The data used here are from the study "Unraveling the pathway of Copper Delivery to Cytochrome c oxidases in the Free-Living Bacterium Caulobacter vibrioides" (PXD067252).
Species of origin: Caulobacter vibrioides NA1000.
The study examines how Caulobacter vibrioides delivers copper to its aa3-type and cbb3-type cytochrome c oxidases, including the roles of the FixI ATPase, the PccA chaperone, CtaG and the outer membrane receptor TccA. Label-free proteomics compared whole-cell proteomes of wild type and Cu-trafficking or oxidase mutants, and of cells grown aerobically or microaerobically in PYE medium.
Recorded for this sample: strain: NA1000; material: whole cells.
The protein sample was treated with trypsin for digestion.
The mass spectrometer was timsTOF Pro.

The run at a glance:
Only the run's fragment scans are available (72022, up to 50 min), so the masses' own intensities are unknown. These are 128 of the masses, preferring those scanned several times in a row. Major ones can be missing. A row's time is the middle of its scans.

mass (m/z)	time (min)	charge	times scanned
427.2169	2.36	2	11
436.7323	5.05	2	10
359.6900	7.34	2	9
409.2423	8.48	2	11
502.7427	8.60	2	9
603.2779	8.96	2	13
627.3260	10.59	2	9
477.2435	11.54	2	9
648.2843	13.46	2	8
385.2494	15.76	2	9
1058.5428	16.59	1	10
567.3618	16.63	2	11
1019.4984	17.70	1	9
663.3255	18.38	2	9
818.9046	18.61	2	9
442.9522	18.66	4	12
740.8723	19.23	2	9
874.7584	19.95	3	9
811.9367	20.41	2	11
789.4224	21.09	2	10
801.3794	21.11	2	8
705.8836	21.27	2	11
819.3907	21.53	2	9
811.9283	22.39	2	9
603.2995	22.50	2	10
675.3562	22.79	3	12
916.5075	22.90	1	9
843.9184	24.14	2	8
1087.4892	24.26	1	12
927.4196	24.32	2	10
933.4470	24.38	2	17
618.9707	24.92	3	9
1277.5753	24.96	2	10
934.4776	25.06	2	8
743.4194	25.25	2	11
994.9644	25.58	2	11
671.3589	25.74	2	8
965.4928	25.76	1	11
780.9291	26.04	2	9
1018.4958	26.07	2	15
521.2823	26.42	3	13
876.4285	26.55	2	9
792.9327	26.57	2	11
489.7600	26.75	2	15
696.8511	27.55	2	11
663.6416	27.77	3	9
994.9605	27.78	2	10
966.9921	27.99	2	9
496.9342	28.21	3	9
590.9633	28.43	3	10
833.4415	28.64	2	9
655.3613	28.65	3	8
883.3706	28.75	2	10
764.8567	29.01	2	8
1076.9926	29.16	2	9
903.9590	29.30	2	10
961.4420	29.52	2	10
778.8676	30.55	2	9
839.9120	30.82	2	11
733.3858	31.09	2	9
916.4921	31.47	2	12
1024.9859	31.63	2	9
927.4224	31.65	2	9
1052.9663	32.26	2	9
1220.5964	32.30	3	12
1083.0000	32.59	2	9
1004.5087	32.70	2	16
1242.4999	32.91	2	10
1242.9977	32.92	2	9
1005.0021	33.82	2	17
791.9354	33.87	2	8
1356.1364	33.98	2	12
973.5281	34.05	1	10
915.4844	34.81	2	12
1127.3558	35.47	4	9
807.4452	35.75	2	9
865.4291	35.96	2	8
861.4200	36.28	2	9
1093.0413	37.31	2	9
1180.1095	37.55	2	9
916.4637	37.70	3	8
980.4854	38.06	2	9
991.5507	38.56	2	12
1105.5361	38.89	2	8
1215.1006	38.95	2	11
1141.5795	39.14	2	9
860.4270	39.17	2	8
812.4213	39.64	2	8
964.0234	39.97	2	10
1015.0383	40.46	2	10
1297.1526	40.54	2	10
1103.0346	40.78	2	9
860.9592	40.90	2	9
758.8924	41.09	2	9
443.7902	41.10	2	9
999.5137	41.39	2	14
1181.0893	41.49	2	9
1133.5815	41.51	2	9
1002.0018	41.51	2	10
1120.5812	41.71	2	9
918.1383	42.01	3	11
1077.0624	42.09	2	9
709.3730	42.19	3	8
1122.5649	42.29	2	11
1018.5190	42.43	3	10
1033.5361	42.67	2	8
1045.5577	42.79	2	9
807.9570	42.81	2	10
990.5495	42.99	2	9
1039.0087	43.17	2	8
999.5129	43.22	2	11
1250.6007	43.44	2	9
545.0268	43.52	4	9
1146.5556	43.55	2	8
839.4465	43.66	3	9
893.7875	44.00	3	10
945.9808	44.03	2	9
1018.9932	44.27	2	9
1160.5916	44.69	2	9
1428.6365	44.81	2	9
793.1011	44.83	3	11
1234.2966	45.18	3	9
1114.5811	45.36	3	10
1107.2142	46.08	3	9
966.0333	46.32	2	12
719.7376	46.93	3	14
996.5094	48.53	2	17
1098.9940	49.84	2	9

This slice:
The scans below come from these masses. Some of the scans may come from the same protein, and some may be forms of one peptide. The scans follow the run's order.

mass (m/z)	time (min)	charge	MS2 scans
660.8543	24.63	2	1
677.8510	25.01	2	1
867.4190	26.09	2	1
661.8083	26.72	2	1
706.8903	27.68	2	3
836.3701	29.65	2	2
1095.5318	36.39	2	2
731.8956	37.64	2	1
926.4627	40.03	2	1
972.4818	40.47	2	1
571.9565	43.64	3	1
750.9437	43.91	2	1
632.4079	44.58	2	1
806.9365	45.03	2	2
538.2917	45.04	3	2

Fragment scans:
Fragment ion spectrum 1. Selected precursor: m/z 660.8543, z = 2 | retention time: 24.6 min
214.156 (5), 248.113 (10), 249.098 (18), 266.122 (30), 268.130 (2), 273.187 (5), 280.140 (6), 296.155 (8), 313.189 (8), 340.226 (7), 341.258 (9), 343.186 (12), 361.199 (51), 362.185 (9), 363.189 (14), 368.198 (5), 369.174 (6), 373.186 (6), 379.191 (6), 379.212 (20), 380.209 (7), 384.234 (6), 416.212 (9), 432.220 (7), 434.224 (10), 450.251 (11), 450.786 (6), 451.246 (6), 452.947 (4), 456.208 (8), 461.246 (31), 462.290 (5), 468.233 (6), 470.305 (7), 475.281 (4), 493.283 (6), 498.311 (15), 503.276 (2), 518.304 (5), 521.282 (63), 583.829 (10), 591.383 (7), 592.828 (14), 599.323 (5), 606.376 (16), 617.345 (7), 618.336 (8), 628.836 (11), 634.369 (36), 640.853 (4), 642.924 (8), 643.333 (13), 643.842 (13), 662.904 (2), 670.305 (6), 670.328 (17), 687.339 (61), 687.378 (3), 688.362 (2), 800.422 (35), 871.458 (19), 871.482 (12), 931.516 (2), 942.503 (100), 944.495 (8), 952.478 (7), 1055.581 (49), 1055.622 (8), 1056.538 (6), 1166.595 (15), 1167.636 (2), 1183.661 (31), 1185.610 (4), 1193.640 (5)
Assignments: 461.246 y5 | 687.339 y7 | 800.422 y8 | 871.458 y9 | 942.503 y10 | 1055.581 y11 | 1183.661 y12 | 266.122 b2 | 379.212 b3 | 450.251 b4 | 521.282 b5 | 634.369 b6 | 931.516 b9 | 373.186 y4-NH3 | 670.305 y7-NH3 | 1166.595 y12-NH3 | 248.113 b2-H2O | 249.098 b2-NH3 | 361.199 b3-H2O | 362.185 b3-NH3 | 503.276 b5-H2O | 617.345 b6-NH3 | 606.376 a6 | 313.189 internal QLA | 369.174 internal PEAA | 456.208 internal PEAAS
Putative peptide: HQLAALPEAASGR
Chance of being right: 99%

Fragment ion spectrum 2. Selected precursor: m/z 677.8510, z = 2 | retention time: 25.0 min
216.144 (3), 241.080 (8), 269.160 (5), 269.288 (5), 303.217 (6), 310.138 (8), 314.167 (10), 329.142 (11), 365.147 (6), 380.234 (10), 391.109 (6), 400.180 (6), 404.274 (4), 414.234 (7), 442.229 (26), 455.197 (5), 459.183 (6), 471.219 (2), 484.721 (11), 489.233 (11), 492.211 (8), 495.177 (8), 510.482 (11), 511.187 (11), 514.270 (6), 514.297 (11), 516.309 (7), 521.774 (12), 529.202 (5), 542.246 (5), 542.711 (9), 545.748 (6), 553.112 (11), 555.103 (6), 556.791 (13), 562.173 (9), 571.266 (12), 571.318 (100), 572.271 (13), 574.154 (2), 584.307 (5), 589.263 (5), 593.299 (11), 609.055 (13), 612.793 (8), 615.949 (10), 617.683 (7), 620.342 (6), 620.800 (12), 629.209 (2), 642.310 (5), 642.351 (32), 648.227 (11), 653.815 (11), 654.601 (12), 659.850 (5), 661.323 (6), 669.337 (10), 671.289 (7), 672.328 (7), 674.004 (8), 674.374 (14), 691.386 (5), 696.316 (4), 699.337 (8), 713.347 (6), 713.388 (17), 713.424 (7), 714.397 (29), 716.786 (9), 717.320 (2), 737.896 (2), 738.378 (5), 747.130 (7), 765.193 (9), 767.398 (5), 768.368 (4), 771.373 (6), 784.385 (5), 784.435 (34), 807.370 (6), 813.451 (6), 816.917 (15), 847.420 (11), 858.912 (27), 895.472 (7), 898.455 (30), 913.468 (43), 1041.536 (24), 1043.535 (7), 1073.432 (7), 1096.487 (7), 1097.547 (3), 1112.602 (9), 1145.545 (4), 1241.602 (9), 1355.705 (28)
Assignments: 514.297 y4 | 571.318 y5 | 642.351 y6 | 713.388 y7 | 784.435 y8 | 913.468 y9 | 1041.536 y10 | 556.791 y11^2 | 1241.602 y12 | 314.167 b3 | 442.229 b4 | 571.266 b5 | 642.310 b6 | 713.347 b7 | 784.385 b8 | 767.398 y8-NH3 | 895.472 y9-H2O | 612.793 y12-NH3^2 | 696.316 b7-NH3 | 414.234 a4 | 669.337 parent-NH3^2 | 329.142 internal EAQ | 400.180 internal AQEA
Putative peptide: IEAQEAAAGPELR
Chance of being right: 99%

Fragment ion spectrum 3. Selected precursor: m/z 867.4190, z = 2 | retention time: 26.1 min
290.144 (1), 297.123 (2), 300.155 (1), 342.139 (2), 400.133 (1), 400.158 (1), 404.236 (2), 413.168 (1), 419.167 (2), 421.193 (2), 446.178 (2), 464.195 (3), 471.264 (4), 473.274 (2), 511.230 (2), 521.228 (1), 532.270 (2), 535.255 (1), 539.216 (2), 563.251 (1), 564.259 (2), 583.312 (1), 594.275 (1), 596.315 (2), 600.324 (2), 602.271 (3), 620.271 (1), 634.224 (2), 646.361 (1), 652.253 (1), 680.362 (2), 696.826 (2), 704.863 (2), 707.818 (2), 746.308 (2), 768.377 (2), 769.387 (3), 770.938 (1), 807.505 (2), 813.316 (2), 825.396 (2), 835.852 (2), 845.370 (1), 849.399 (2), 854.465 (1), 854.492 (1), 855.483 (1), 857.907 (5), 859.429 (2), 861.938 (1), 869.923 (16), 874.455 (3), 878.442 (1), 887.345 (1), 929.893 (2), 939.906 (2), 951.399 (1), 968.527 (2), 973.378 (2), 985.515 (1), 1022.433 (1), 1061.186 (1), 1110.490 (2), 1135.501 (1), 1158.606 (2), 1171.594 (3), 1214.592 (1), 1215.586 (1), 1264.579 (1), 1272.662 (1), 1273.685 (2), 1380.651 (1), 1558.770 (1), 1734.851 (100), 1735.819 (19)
Assignments: 471.264 y4 | 854.492 y8 | 985.515 y9 | 1171.594 y11 | 464.195 b5 | 563.251 b6 | 620.271 b7 | 951.399 b10 | 1022.433 b11 | 1135.501 b12 | 446.178 b5-H2O | 602.271 b7-H2O | 707.818 b15-NH3^2 | 535.255 a6
Putative peptide: GPGDHVGEMAAIQPAQR
Chance of being right: 90%

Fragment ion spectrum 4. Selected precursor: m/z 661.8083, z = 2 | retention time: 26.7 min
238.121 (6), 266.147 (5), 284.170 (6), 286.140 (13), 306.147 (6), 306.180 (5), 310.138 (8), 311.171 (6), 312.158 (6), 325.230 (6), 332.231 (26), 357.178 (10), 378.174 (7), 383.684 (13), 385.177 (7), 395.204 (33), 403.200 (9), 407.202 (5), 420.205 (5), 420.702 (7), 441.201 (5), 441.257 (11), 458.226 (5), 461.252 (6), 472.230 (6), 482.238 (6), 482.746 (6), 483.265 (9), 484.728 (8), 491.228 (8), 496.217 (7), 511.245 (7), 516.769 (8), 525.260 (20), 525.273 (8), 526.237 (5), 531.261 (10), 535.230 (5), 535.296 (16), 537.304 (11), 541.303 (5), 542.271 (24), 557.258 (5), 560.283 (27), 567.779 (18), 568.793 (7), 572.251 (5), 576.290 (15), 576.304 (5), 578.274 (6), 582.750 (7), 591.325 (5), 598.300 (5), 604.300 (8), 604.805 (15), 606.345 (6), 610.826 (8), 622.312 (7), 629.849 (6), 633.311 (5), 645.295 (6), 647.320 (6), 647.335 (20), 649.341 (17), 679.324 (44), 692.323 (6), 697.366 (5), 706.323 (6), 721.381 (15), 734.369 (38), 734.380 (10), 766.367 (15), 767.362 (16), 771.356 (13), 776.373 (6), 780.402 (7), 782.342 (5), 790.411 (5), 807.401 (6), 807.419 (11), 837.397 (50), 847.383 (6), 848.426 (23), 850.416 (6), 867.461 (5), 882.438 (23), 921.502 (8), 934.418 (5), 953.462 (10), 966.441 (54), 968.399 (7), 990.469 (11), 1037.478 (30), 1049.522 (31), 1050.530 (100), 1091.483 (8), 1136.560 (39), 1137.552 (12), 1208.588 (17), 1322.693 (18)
Assignments: 395.204 y3 | 542.271 y4 | 679.324 y5 | 766.367 y6 | 383.684 y6^2 | 837.397 y7 | 966.441 y8 | 1037.478 y9 | 633.311 y11^2 | 286.140 b3 | 357.178 b4 | 557.258 b6 | 1091.483 b10 | 378.174 y3-NH3 | 535.230 internal SHFY
Putative peptide: GDLAEASHFYGR
Chance of being right: 99%

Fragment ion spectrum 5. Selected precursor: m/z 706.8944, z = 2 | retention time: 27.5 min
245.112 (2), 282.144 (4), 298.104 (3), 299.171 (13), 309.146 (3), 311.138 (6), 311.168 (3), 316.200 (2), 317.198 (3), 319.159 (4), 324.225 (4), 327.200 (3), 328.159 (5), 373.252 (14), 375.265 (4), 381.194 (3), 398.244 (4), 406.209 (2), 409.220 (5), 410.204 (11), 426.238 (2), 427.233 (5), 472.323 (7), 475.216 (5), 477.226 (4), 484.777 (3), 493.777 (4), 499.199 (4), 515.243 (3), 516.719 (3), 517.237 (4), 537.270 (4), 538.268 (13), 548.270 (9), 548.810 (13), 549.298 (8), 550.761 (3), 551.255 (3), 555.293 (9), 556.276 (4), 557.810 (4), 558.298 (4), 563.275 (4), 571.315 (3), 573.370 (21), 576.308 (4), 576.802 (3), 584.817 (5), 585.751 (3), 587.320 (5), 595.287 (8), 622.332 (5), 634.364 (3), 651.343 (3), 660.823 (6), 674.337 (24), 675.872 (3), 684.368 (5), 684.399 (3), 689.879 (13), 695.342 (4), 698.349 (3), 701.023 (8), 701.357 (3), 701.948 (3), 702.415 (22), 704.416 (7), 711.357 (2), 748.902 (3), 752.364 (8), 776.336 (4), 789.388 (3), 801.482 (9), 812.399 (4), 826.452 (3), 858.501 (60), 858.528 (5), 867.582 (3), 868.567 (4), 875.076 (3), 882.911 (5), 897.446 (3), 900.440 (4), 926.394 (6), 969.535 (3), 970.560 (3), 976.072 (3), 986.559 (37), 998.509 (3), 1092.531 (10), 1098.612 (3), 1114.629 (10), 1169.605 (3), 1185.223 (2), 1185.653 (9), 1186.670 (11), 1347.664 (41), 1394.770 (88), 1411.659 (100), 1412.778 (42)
Assignments: 373.252 y3 | 472.323 y4 | 573.370 y5 | 702.415 y6 | 801.482 y7 | 858.501 y8 | 986.559 y9 | 493.777 y9^2 | 1114.629 y10 | 557.810 y10^2 | 1185.653 y11 | 299.171 b3 | 427.233 b4 | 555.293 b5 | 684.399 y6-H2O | 969.535 y9-NH3 | 484.777 y9-H2O^2 | 548.810 y10-H2O^2 | 549.298 y10-NH3^2 | 584.817 y11-NH3^2 | 634.364 y12-NH3^2 | 282.144 b3-NH3 | 409.220 b4-H2O | 410.204 b4-NH3 | 537.270 b5-H2O | 538.268 b5-NH3 | 595.287 b6-NH3 | 1412.778 parent | 328.159 internal AQQ
Putative peptide: QVAQQGVETVVVR
Chance of being right: 99%

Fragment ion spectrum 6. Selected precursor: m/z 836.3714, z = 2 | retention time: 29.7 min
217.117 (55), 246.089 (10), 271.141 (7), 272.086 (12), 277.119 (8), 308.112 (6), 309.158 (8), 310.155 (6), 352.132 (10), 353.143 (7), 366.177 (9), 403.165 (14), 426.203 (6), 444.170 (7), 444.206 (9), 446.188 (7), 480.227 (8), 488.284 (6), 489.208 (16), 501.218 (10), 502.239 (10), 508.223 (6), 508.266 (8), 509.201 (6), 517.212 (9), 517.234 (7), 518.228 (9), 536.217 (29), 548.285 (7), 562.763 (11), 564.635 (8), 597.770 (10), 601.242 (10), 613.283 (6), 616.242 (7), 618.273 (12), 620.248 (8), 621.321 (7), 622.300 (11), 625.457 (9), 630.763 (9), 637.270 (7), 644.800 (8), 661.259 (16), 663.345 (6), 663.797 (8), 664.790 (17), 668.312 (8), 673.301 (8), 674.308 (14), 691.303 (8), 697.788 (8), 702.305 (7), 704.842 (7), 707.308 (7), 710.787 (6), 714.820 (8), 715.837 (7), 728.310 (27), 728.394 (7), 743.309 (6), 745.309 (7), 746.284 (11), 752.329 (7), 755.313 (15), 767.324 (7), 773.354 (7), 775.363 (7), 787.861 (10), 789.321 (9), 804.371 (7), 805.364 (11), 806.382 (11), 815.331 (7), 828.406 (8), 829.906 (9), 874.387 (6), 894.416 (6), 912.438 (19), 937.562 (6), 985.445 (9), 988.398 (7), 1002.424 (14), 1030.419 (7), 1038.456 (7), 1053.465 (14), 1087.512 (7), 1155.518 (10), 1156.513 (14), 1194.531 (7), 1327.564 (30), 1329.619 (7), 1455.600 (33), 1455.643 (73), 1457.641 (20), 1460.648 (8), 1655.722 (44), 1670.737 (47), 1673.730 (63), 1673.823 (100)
Assignments: nothing assigned
Putative peptide: not identified

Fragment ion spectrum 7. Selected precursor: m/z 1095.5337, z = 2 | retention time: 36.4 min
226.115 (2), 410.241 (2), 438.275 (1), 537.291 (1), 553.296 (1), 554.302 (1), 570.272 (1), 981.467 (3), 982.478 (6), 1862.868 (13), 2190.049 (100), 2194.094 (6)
Assignments: 1862.868 y16 | 981.467 y17^2 | 553.296 b5 | 2190.049 parent
Putative peptide: IDVPQIAC(cam)GVTYTTEETHR
Chance of being right: 60%
Other contenders: something else (prob. 40%)

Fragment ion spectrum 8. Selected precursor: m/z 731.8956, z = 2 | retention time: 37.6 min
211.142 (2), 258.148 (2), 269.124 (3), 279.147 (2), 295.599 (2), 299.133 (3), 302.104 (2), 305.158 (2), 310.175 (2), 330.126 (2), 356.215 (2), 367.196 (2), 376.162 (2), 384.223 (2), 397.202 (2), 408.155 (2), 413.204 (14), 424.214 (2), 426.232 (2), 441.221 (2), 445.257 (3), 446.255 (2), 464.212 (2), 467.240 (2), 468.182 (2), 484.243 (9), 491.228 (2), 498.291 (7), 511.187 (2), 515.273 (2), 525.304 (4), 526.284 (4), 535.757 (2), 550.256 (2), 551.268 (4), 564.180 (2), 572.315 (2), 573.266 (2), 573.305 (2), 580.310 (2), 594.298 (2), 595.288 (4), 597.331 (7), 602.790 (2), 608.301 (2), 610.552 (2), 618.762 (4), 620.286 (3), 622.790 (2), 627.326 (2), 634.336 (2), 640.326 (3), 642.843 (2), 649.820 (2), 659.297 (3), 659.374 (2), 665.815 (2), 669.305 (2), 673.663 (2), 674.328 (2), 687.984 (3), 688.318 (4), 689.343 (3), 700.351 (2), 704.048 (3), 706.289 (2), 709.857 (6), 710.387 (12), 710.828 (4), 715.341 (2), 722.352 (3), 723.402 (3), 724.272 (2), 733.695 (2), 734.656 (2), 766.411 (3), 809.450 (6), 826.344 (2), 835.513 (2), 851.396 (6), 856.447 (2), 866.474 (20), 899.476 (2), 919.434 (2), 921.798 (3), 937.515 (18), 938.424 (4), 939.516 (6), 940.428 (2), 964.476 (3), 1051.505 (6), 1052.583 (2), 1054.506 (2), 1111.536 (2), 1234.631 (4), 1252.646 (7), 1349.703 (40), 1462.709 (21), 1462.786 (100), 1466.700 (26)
Assignments: 710.387 y6 | 809.450 y7 | 866.474 y8 | 937.515 y9 | 1252.646 y12 | 1349.703 y13 | 211.142 b2 | 413.204 b4 | 526.284 b5 | 597.331 b6 | 1234.631 y12-H2O | 498.291 a5 | 1462.786 parent | 484.243 internal PSDLA
Putative peptide: LPSDLAGVTTIGYR
Chance of being right: 99%
Likely also present: SPNIILDDADFSR, charge 2, m/z 731.86; its peaks: 299.133 b3 | 525.304 b5 | 595.288 y5 | 938.424 y8 | 1051.505 y9 | 1054.506 b10

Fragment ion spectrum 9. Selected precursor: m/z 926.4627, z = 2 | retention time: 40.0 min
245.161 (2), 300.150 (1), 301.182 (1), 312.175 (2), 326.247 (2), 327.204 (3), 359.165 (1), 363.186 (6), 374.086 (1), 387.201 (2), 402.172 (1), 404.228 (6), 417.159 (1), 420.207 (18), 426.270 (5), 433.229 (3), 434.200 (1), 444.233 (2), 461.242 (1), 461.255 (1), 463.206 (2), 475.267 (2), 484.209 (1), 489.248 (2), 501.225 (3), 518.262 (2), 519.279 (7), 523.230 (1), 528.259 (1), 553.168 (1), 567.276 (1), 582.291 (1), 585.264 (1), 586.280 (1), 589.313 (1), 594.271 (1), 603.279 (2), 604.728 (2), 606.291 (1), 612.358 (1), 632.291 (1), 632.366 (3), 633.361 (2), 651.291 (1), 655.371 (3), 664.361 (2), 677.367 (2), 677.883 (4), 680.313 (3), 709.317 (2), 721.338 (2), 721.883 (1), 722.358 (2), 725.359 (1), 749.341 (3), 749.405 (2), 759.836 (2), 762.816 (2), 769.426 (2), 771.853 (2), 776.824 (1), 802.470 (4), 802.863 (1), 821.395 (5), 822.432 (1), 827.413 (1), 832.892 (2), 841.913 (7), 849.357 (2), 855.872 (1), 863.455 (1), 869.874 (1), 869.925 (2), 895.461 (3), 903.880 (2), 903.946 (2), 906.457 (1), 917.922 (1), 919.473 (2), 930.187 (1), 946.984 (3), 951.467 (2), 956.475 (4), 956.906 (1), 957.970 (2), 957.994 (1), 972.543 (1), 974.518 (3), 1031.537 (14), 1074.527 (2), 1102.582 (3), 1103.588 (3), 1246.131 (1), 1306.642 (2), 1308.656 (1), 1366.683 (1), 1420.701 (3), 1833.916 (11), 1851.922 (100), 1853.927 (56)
Assignments: nothing assigned
Putative peptide: unidentified

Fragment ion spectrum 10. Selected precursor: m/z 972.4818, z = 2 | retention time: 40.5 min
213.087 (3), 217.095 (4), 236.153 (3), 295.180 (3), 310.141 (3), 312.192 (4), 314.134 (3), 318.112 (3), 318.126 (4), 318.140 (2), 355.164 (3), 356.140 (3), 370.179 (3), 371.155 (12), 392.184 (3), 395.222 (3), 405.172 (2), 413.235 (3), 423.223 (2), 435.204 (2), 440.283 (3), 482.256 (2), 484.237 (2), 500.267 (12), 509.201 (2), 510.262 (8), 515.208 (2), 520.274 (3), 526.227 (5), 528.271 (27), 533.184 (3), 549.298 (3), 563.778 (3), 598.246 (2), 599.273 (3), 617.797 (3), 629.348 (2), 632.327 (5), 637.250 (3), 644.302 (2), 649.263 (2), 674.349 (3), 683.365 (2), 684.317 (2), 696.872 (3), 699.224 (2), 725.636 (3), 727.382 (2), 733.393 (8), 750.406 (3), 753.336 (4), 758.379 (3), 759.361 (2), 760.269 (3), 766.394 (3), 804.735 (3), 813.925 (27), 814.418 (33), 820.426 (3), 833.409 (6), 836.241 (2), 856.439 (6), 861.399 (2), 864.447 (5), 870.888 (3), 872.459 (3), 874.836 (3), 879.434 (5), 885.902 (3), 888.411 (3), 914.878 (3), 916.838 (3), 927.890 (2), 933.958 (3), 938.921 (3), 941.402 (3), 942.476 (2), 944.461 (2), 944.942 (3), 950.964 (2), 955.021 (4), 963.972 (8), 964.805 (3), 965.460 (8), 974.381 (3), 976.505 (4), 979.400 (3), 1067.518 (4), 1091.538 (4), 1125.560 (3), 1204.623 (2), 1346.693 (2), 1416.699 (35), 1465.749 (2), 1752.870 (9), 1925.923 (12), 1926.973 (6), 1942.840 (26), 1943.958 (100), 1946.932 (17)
Assignments: 549.298 y5 | 733.393 y7 | 820.426 y8 | 976.505 y10 | 1091.538 y11 | 1204.623 y12 | 1416.699 y14 | 813.925 y16^2 | 864.447 y17^2 | 318.126 b3 | 528.271 b5 | 1067.518 b10 | 510.262 b5-H2O | 500.267 a5 | 963.972 parent-NH3^2 | 1943.958 parent | 312.192 internal TPL | 423.223 internal PLPD
Putative peptide: SETPLPDLDVGSPSLTGMK
Chance of being right: 99%

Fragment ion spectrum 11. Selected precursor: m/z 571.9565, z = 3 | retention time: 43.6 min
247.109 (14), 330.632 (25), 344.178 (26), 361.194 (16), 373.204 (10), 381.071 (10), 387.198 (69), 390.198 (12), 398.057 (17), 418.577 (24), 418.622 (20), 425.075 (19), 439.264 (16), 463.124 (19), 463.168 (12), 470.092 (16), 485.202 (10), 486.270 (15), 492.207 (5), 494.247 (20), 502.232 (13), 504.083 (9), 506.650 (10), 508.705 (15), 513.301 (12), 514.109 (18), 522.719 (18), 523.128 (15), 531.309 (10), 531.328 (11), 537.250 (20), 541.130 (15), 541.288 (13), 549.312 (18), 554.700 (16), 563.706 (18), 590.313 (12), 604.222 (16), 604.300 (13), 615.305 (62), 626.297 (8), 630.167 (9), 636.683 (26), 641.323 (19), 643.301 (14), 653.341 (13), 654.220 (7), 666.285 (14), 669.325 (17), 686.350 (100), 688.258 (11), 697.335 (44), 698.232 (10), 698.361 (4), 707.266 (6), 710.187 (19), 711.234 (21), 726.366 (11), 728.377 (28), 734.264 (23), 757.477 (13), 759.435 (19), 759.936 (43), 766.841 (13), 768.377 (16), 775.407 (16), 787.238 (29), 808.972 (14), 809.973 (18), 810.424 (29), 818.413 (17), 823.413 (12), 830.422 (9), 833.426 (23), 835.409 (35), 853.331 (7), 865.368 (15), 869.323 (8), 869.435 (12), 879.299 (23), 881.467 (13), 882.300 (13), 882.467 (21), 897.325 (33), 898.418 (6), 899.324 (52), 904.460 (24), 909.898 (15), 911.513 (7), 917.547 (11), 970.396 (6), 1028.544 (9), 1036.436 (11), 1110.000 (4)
Assignments: 387.198 y3 | 502.232 y4 | 615.305 y5 | 686.350 y6 | 833.426 y7 | 904.460 y8 | 626.297 b6 | 697.335 b7 | 810.424 b8 | 881.467 b9 | 1028.544 b10 | 485.202 y4-NH3 | 669.325 y6-NH3 | 541.288 b11-H2O^2
Putative peptide: NHLGFGALAFALDPDR
Chance of being right: 90%

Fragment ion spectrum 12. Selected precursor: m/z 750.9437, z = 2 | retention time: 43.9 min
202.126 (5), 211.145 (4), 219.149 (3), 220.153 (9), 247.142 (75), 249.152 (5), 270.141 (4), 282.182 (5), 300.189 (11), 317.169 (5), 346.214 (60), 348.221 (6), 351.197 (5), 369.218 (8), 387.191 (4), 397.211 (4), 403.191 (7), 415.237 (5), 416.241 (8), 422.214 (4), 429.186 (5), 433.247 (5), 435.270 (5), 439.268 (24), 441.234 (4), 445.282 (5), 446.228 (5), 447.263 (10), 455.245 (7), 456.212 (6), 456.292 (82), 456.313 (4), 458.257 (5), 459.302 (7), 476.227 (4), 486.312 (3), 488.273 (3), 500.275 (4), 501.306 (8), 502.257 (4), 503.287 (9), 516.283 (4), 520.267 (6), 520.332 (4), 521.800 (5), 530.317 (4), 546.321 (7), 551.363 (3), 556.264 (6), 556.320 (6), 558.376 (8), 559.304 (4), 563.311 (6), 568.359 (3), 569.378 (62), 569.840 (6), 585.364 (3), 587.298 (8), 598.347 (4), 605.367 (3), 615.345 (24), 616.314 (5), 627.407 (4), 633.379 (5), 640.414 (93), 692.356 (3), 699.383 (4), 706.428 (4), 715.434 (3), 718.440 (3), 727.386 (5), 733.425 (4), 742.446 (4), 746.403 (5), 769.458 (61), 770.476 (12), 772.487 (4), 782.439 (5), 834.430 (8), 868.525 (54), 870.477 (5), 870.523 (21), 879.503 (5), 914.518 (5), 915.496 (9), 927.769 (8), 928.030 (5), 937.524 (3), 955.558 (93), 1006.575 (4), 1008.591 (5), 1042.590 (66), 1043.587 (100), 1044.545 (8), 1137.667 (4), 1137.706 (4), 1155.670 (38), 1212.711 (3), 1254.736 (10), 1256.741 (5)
Assignments: 456.292 y4 | 569.378 y5 | 640.414 y6 | 769.458 y7 | 868.525 y8 | 955.558 y9 | 1042.590 y10 | 521.800 y10^2 | 1155.670 y11 | 1254.736 y12 | 247.142 b2 | 346.214 b3 | 459.302 b4 | 546.321 b5 | 439.268 y4-NH3 | 1137.667 y11-H2O | 615.345 b6-H2O | 219.149 a2 | 211.145 internal LP | 282.182 internal ALP | 300.189 internal VIS | 447.263 internal FVIS
Putative peptide: VFVISSVEALPIAR
Chance of being right: 99%

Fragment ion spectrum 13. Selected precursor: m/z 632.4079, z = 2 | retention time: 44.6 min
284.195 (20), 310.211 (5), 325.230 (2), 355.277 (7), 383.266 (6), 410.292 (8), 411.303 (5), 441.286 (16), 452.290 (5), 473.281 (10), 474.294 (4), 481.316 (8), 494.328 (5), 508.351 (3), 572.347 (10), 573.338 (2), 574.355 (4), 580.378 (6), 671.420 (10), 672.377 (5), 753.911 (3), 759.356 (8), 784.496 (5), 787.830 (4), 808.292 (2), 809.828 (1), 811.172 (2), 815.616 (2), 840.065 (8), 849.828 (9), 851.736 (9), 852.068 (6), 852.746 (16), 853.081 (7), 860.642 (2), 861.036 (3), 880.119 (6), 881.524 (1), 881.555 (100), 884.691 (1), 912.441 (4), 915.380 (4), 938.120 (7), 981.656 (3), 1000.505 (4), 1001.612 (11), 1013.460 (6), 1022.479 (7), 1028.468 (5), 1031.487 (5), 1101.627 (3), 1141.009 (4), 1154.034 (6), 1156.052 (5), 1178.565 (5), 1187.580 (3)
Assignments: 473.281 y5 | 572.347 y6 | 671.420 y7 | 784.496 y8 | 881.555 y9 | 441.286 y9^2 | 284.195 b3 | 383.266 b4 | 310.211 internal LVP | 508.351 internal PLVVV
Putative peptide: AVLVPLVVVAAGR
Chance of being right: 99%

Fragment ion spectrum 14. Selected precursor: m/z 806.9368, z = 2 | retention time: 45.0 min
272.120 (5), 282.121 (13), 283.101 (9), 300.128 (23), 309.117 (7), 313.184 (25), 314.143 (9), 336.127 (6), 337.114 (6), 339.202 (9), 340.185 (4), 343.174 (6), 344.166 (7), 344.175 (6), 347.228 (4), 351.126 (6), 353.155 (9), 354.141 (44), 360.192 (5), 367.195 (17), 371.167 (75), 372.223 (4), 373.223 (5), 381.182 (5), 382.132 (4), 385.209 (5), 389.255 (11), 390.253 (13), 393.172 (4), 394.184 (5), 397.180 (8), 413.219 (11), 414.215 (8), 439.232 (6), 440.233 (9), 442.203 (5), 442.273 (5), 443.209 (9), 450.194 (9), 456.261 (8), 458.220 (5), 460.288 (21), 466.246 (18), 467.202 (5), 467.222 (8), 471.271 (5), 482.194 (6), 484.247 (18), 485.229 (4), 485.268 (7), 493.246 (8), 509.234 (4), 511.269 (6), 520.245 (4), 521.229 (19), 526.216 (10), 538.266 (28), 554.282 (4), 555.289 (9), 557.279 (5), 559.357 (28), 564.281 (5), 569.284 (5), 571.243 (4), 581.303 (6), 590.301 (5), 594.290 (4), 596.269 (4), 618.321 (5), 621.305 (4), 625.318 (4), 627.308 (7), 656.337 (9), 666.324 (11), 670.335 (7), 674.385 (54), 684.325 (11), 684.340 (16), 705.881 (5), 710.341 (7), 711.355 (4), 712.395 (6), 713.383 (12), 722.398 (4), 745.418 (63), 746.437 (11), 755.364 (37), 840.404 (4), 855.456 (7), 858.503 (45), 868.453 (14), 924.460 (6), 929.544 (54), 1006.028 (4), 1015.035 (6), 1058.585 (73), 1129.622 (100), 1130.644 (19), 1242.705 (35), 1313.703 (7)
Assignments: 389.255 y3 | 460.288 y4 | 559.357 y5 | 674.385 y6 | 745.418 y7 | 858.503 y8 | 929.544 y9 | 1058.585 y10 | 1129.622 y11 | 1242.705 y12 | 300.128 b3 | 371.167 b4 | 484.247 b5 | 555.289 b6 | 684.325 b7 | 755.364 b8 | 868.453 b9 | 372.223 y3-NH3 | 442.273 y4-H2O | 712.395 y14-H2O^2 | 282.121 b3-H2O | 283.101 b3-NH3 | 353.155 b4-H2O | 354.141 b4-NH3 | 466.246 b5-H2O | 467.222 b5-NH3 | 538.266 b6-NH3 | 666.324 b7-H2O | 343.174 a4 | 656.337 a7 | 313.184 internal QAL | 385.209 internal ALAE
Putative peptide: GNQALAEAIADVATLR
Chance of being right: 99%

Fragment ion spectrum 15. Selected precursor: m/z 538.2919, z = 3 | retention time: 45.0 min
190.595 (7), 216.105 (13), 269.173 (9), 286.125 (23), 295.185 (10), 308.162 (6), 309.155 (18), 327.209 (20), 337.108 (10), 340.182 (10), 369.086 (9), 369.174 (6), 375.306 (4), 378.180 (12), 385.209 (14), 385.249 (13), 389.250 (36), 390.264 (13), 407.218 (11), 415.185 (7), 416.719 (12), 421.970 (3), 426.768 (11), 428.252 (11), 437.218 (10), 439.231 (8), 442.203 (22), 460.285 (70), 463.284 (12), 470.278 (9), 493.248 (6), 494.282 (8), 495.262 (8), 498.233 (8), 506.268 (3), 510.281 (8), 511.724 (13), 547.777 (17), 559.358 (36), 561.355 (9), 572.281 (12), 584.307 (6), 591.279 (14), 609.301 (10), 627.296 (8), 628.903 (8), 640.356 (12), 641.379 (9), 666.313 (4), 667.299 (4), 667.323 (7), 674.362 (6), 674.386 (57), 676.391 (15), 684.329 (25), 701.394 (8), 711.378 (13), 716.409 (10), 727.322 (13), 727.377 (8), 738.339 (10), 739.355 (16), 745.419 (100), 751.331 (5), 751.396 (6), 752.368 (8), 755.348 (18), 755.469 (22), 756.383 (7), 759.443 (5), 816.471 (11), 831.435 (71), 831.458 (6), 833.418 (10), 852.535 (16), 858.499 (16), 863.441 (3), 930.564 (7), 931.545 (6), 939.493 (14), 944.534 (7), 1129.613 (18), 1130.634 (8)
The same neutral mass as scan 14, at another charge and at about the same time. Shared peaks include scan 14's b7, y3, y4, y5, y6, y7, y8 and y11.
Assignments: 389.250 y3 | 460.285 y4 | 559.358 y5 | 674.386 y6 | 745.419 y7 | 858.499 y8 | 1129.613 y11 | 684.329 b7 | 939.493 b10 | 666.313 b7-H2O | 667.299 b7-NH3 | 738.339 b8-NH3 | 385.209 internal ALAE
Putative peptide: GNQALAEAIADVATLR
Chance of being right: 99%

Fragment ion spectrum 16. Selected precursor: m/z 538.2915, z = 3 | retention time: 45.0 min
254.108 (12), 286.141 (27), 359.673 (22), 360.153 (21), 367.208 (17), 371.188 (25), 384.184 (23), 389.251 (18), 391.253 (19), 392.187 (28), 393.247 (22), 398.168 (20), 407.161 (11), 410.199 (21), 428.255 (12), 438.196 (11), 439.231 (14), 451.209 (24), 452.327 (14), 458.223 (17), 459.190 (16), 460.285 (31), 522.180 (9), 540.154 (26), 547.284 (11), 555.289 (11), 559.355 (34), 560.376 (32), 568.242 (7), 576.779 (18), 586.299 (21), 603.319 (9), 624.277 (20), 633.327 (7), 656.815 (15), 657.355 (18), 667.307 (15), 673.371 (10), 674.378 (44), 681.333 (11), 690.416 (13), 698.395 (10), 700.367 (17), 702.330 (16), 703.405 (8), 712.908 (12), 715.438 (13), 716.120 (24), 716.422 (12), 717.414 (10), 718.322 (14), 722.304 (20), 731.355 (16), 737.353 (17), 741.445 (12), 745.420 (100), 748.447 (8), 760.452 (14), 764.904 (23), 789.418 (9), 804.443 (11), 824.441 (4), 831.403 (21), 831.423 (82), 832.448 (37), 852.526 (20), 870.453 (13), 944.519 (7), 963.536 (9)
Same precursor as scan 15 and at about the same time. Recurring here: that scan's y3, y4, y5, y6 and y7.
Assignments: 389.251 y3 | 460.285 y4 | 559.355 y5 | 674.378 y6 | 745.420 y7 | 555.289 b6 | 657.355 y6-NH3 | 667.307 b7-NH3 | 737.353 b8-H2O | 286.141 internal ADV
Putative peptide: GNQALAEAIADVATLR
Chance of being right: 90%

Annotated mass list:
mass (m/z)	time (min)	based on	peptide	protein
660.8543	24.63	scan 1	HQLAALPEAASGR	AAA ATPase domain protein (A0A0H3C522)
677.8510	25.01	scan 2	IEAQEAAAGPELR	AAA ATPase domain protein (A0A0H3C522)
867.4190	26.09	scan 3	GPGDHVGEMAAIQPAQR	TIR-like nucleotide binding protein (A0A0H3CAQ2)
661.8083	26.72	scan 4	GDLAEASHFYGR	AAA ATPase domain protein (A0A0H3C522)
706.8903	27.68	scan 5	QVAQQGVETVVVR	AAA ATPase domain protein (A0A0H3C522)
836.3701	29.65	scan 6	unknown	-
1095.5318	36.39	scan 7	IDVPQIAC(cam)GVTYTTEETHR (uncertain)	mnmG, if the peptide is right
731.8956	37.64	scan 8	LPSDLAGVTTIGYR	TIR-like nucleotide binding protein (A0A0H3CAQ2)
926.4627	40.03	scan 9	unknown	-
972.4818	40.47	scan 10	SETPLPDLDVGSPSLTGMK	AAA ATPase domain protein (A0A0H3C522)
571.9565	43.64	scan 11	NHLGFGALAFALDPDR	AAA ATPase domain protein (A0A0H3C522)
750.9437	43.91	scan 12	VFVISSVEALPIAR	TIR-like nucleotide binding protein (A0A0H3CAQ2)
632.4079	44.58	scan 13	AVLVPLVVVAAGR	AAA ATPase domain protein (A0A0H3C522)
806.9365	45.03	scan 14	GNQALAEAIADVATLR	TIR-like nucleotide binding protein (A0A0H3CAQ2)
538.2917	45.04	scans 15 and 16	GNQALAEAIADVATLR	TIR-like nucleotide binding protein (A0A0H3CAQ2)

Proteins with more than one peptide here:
- Scans 1, 2, 4, 5, 10, 11 and 13: 7 peptides of AAA ATPase domain protein (CCNA_00580, A0A0H3C522). These scans cover residues 2-20, 138-150, 240-252, 361-373, 646-657, 751-766 and 853-865 of its 1027 residues.
- Scans 3, 8, 12, 14, 15 and 16: 4 peptides of TIR-like nucleotide binding protein (CCNA_02785, A0A0H3CAQ2). These scans cover residues 26-41, 80-96, 155-168 and 261-274 of its 304 residues.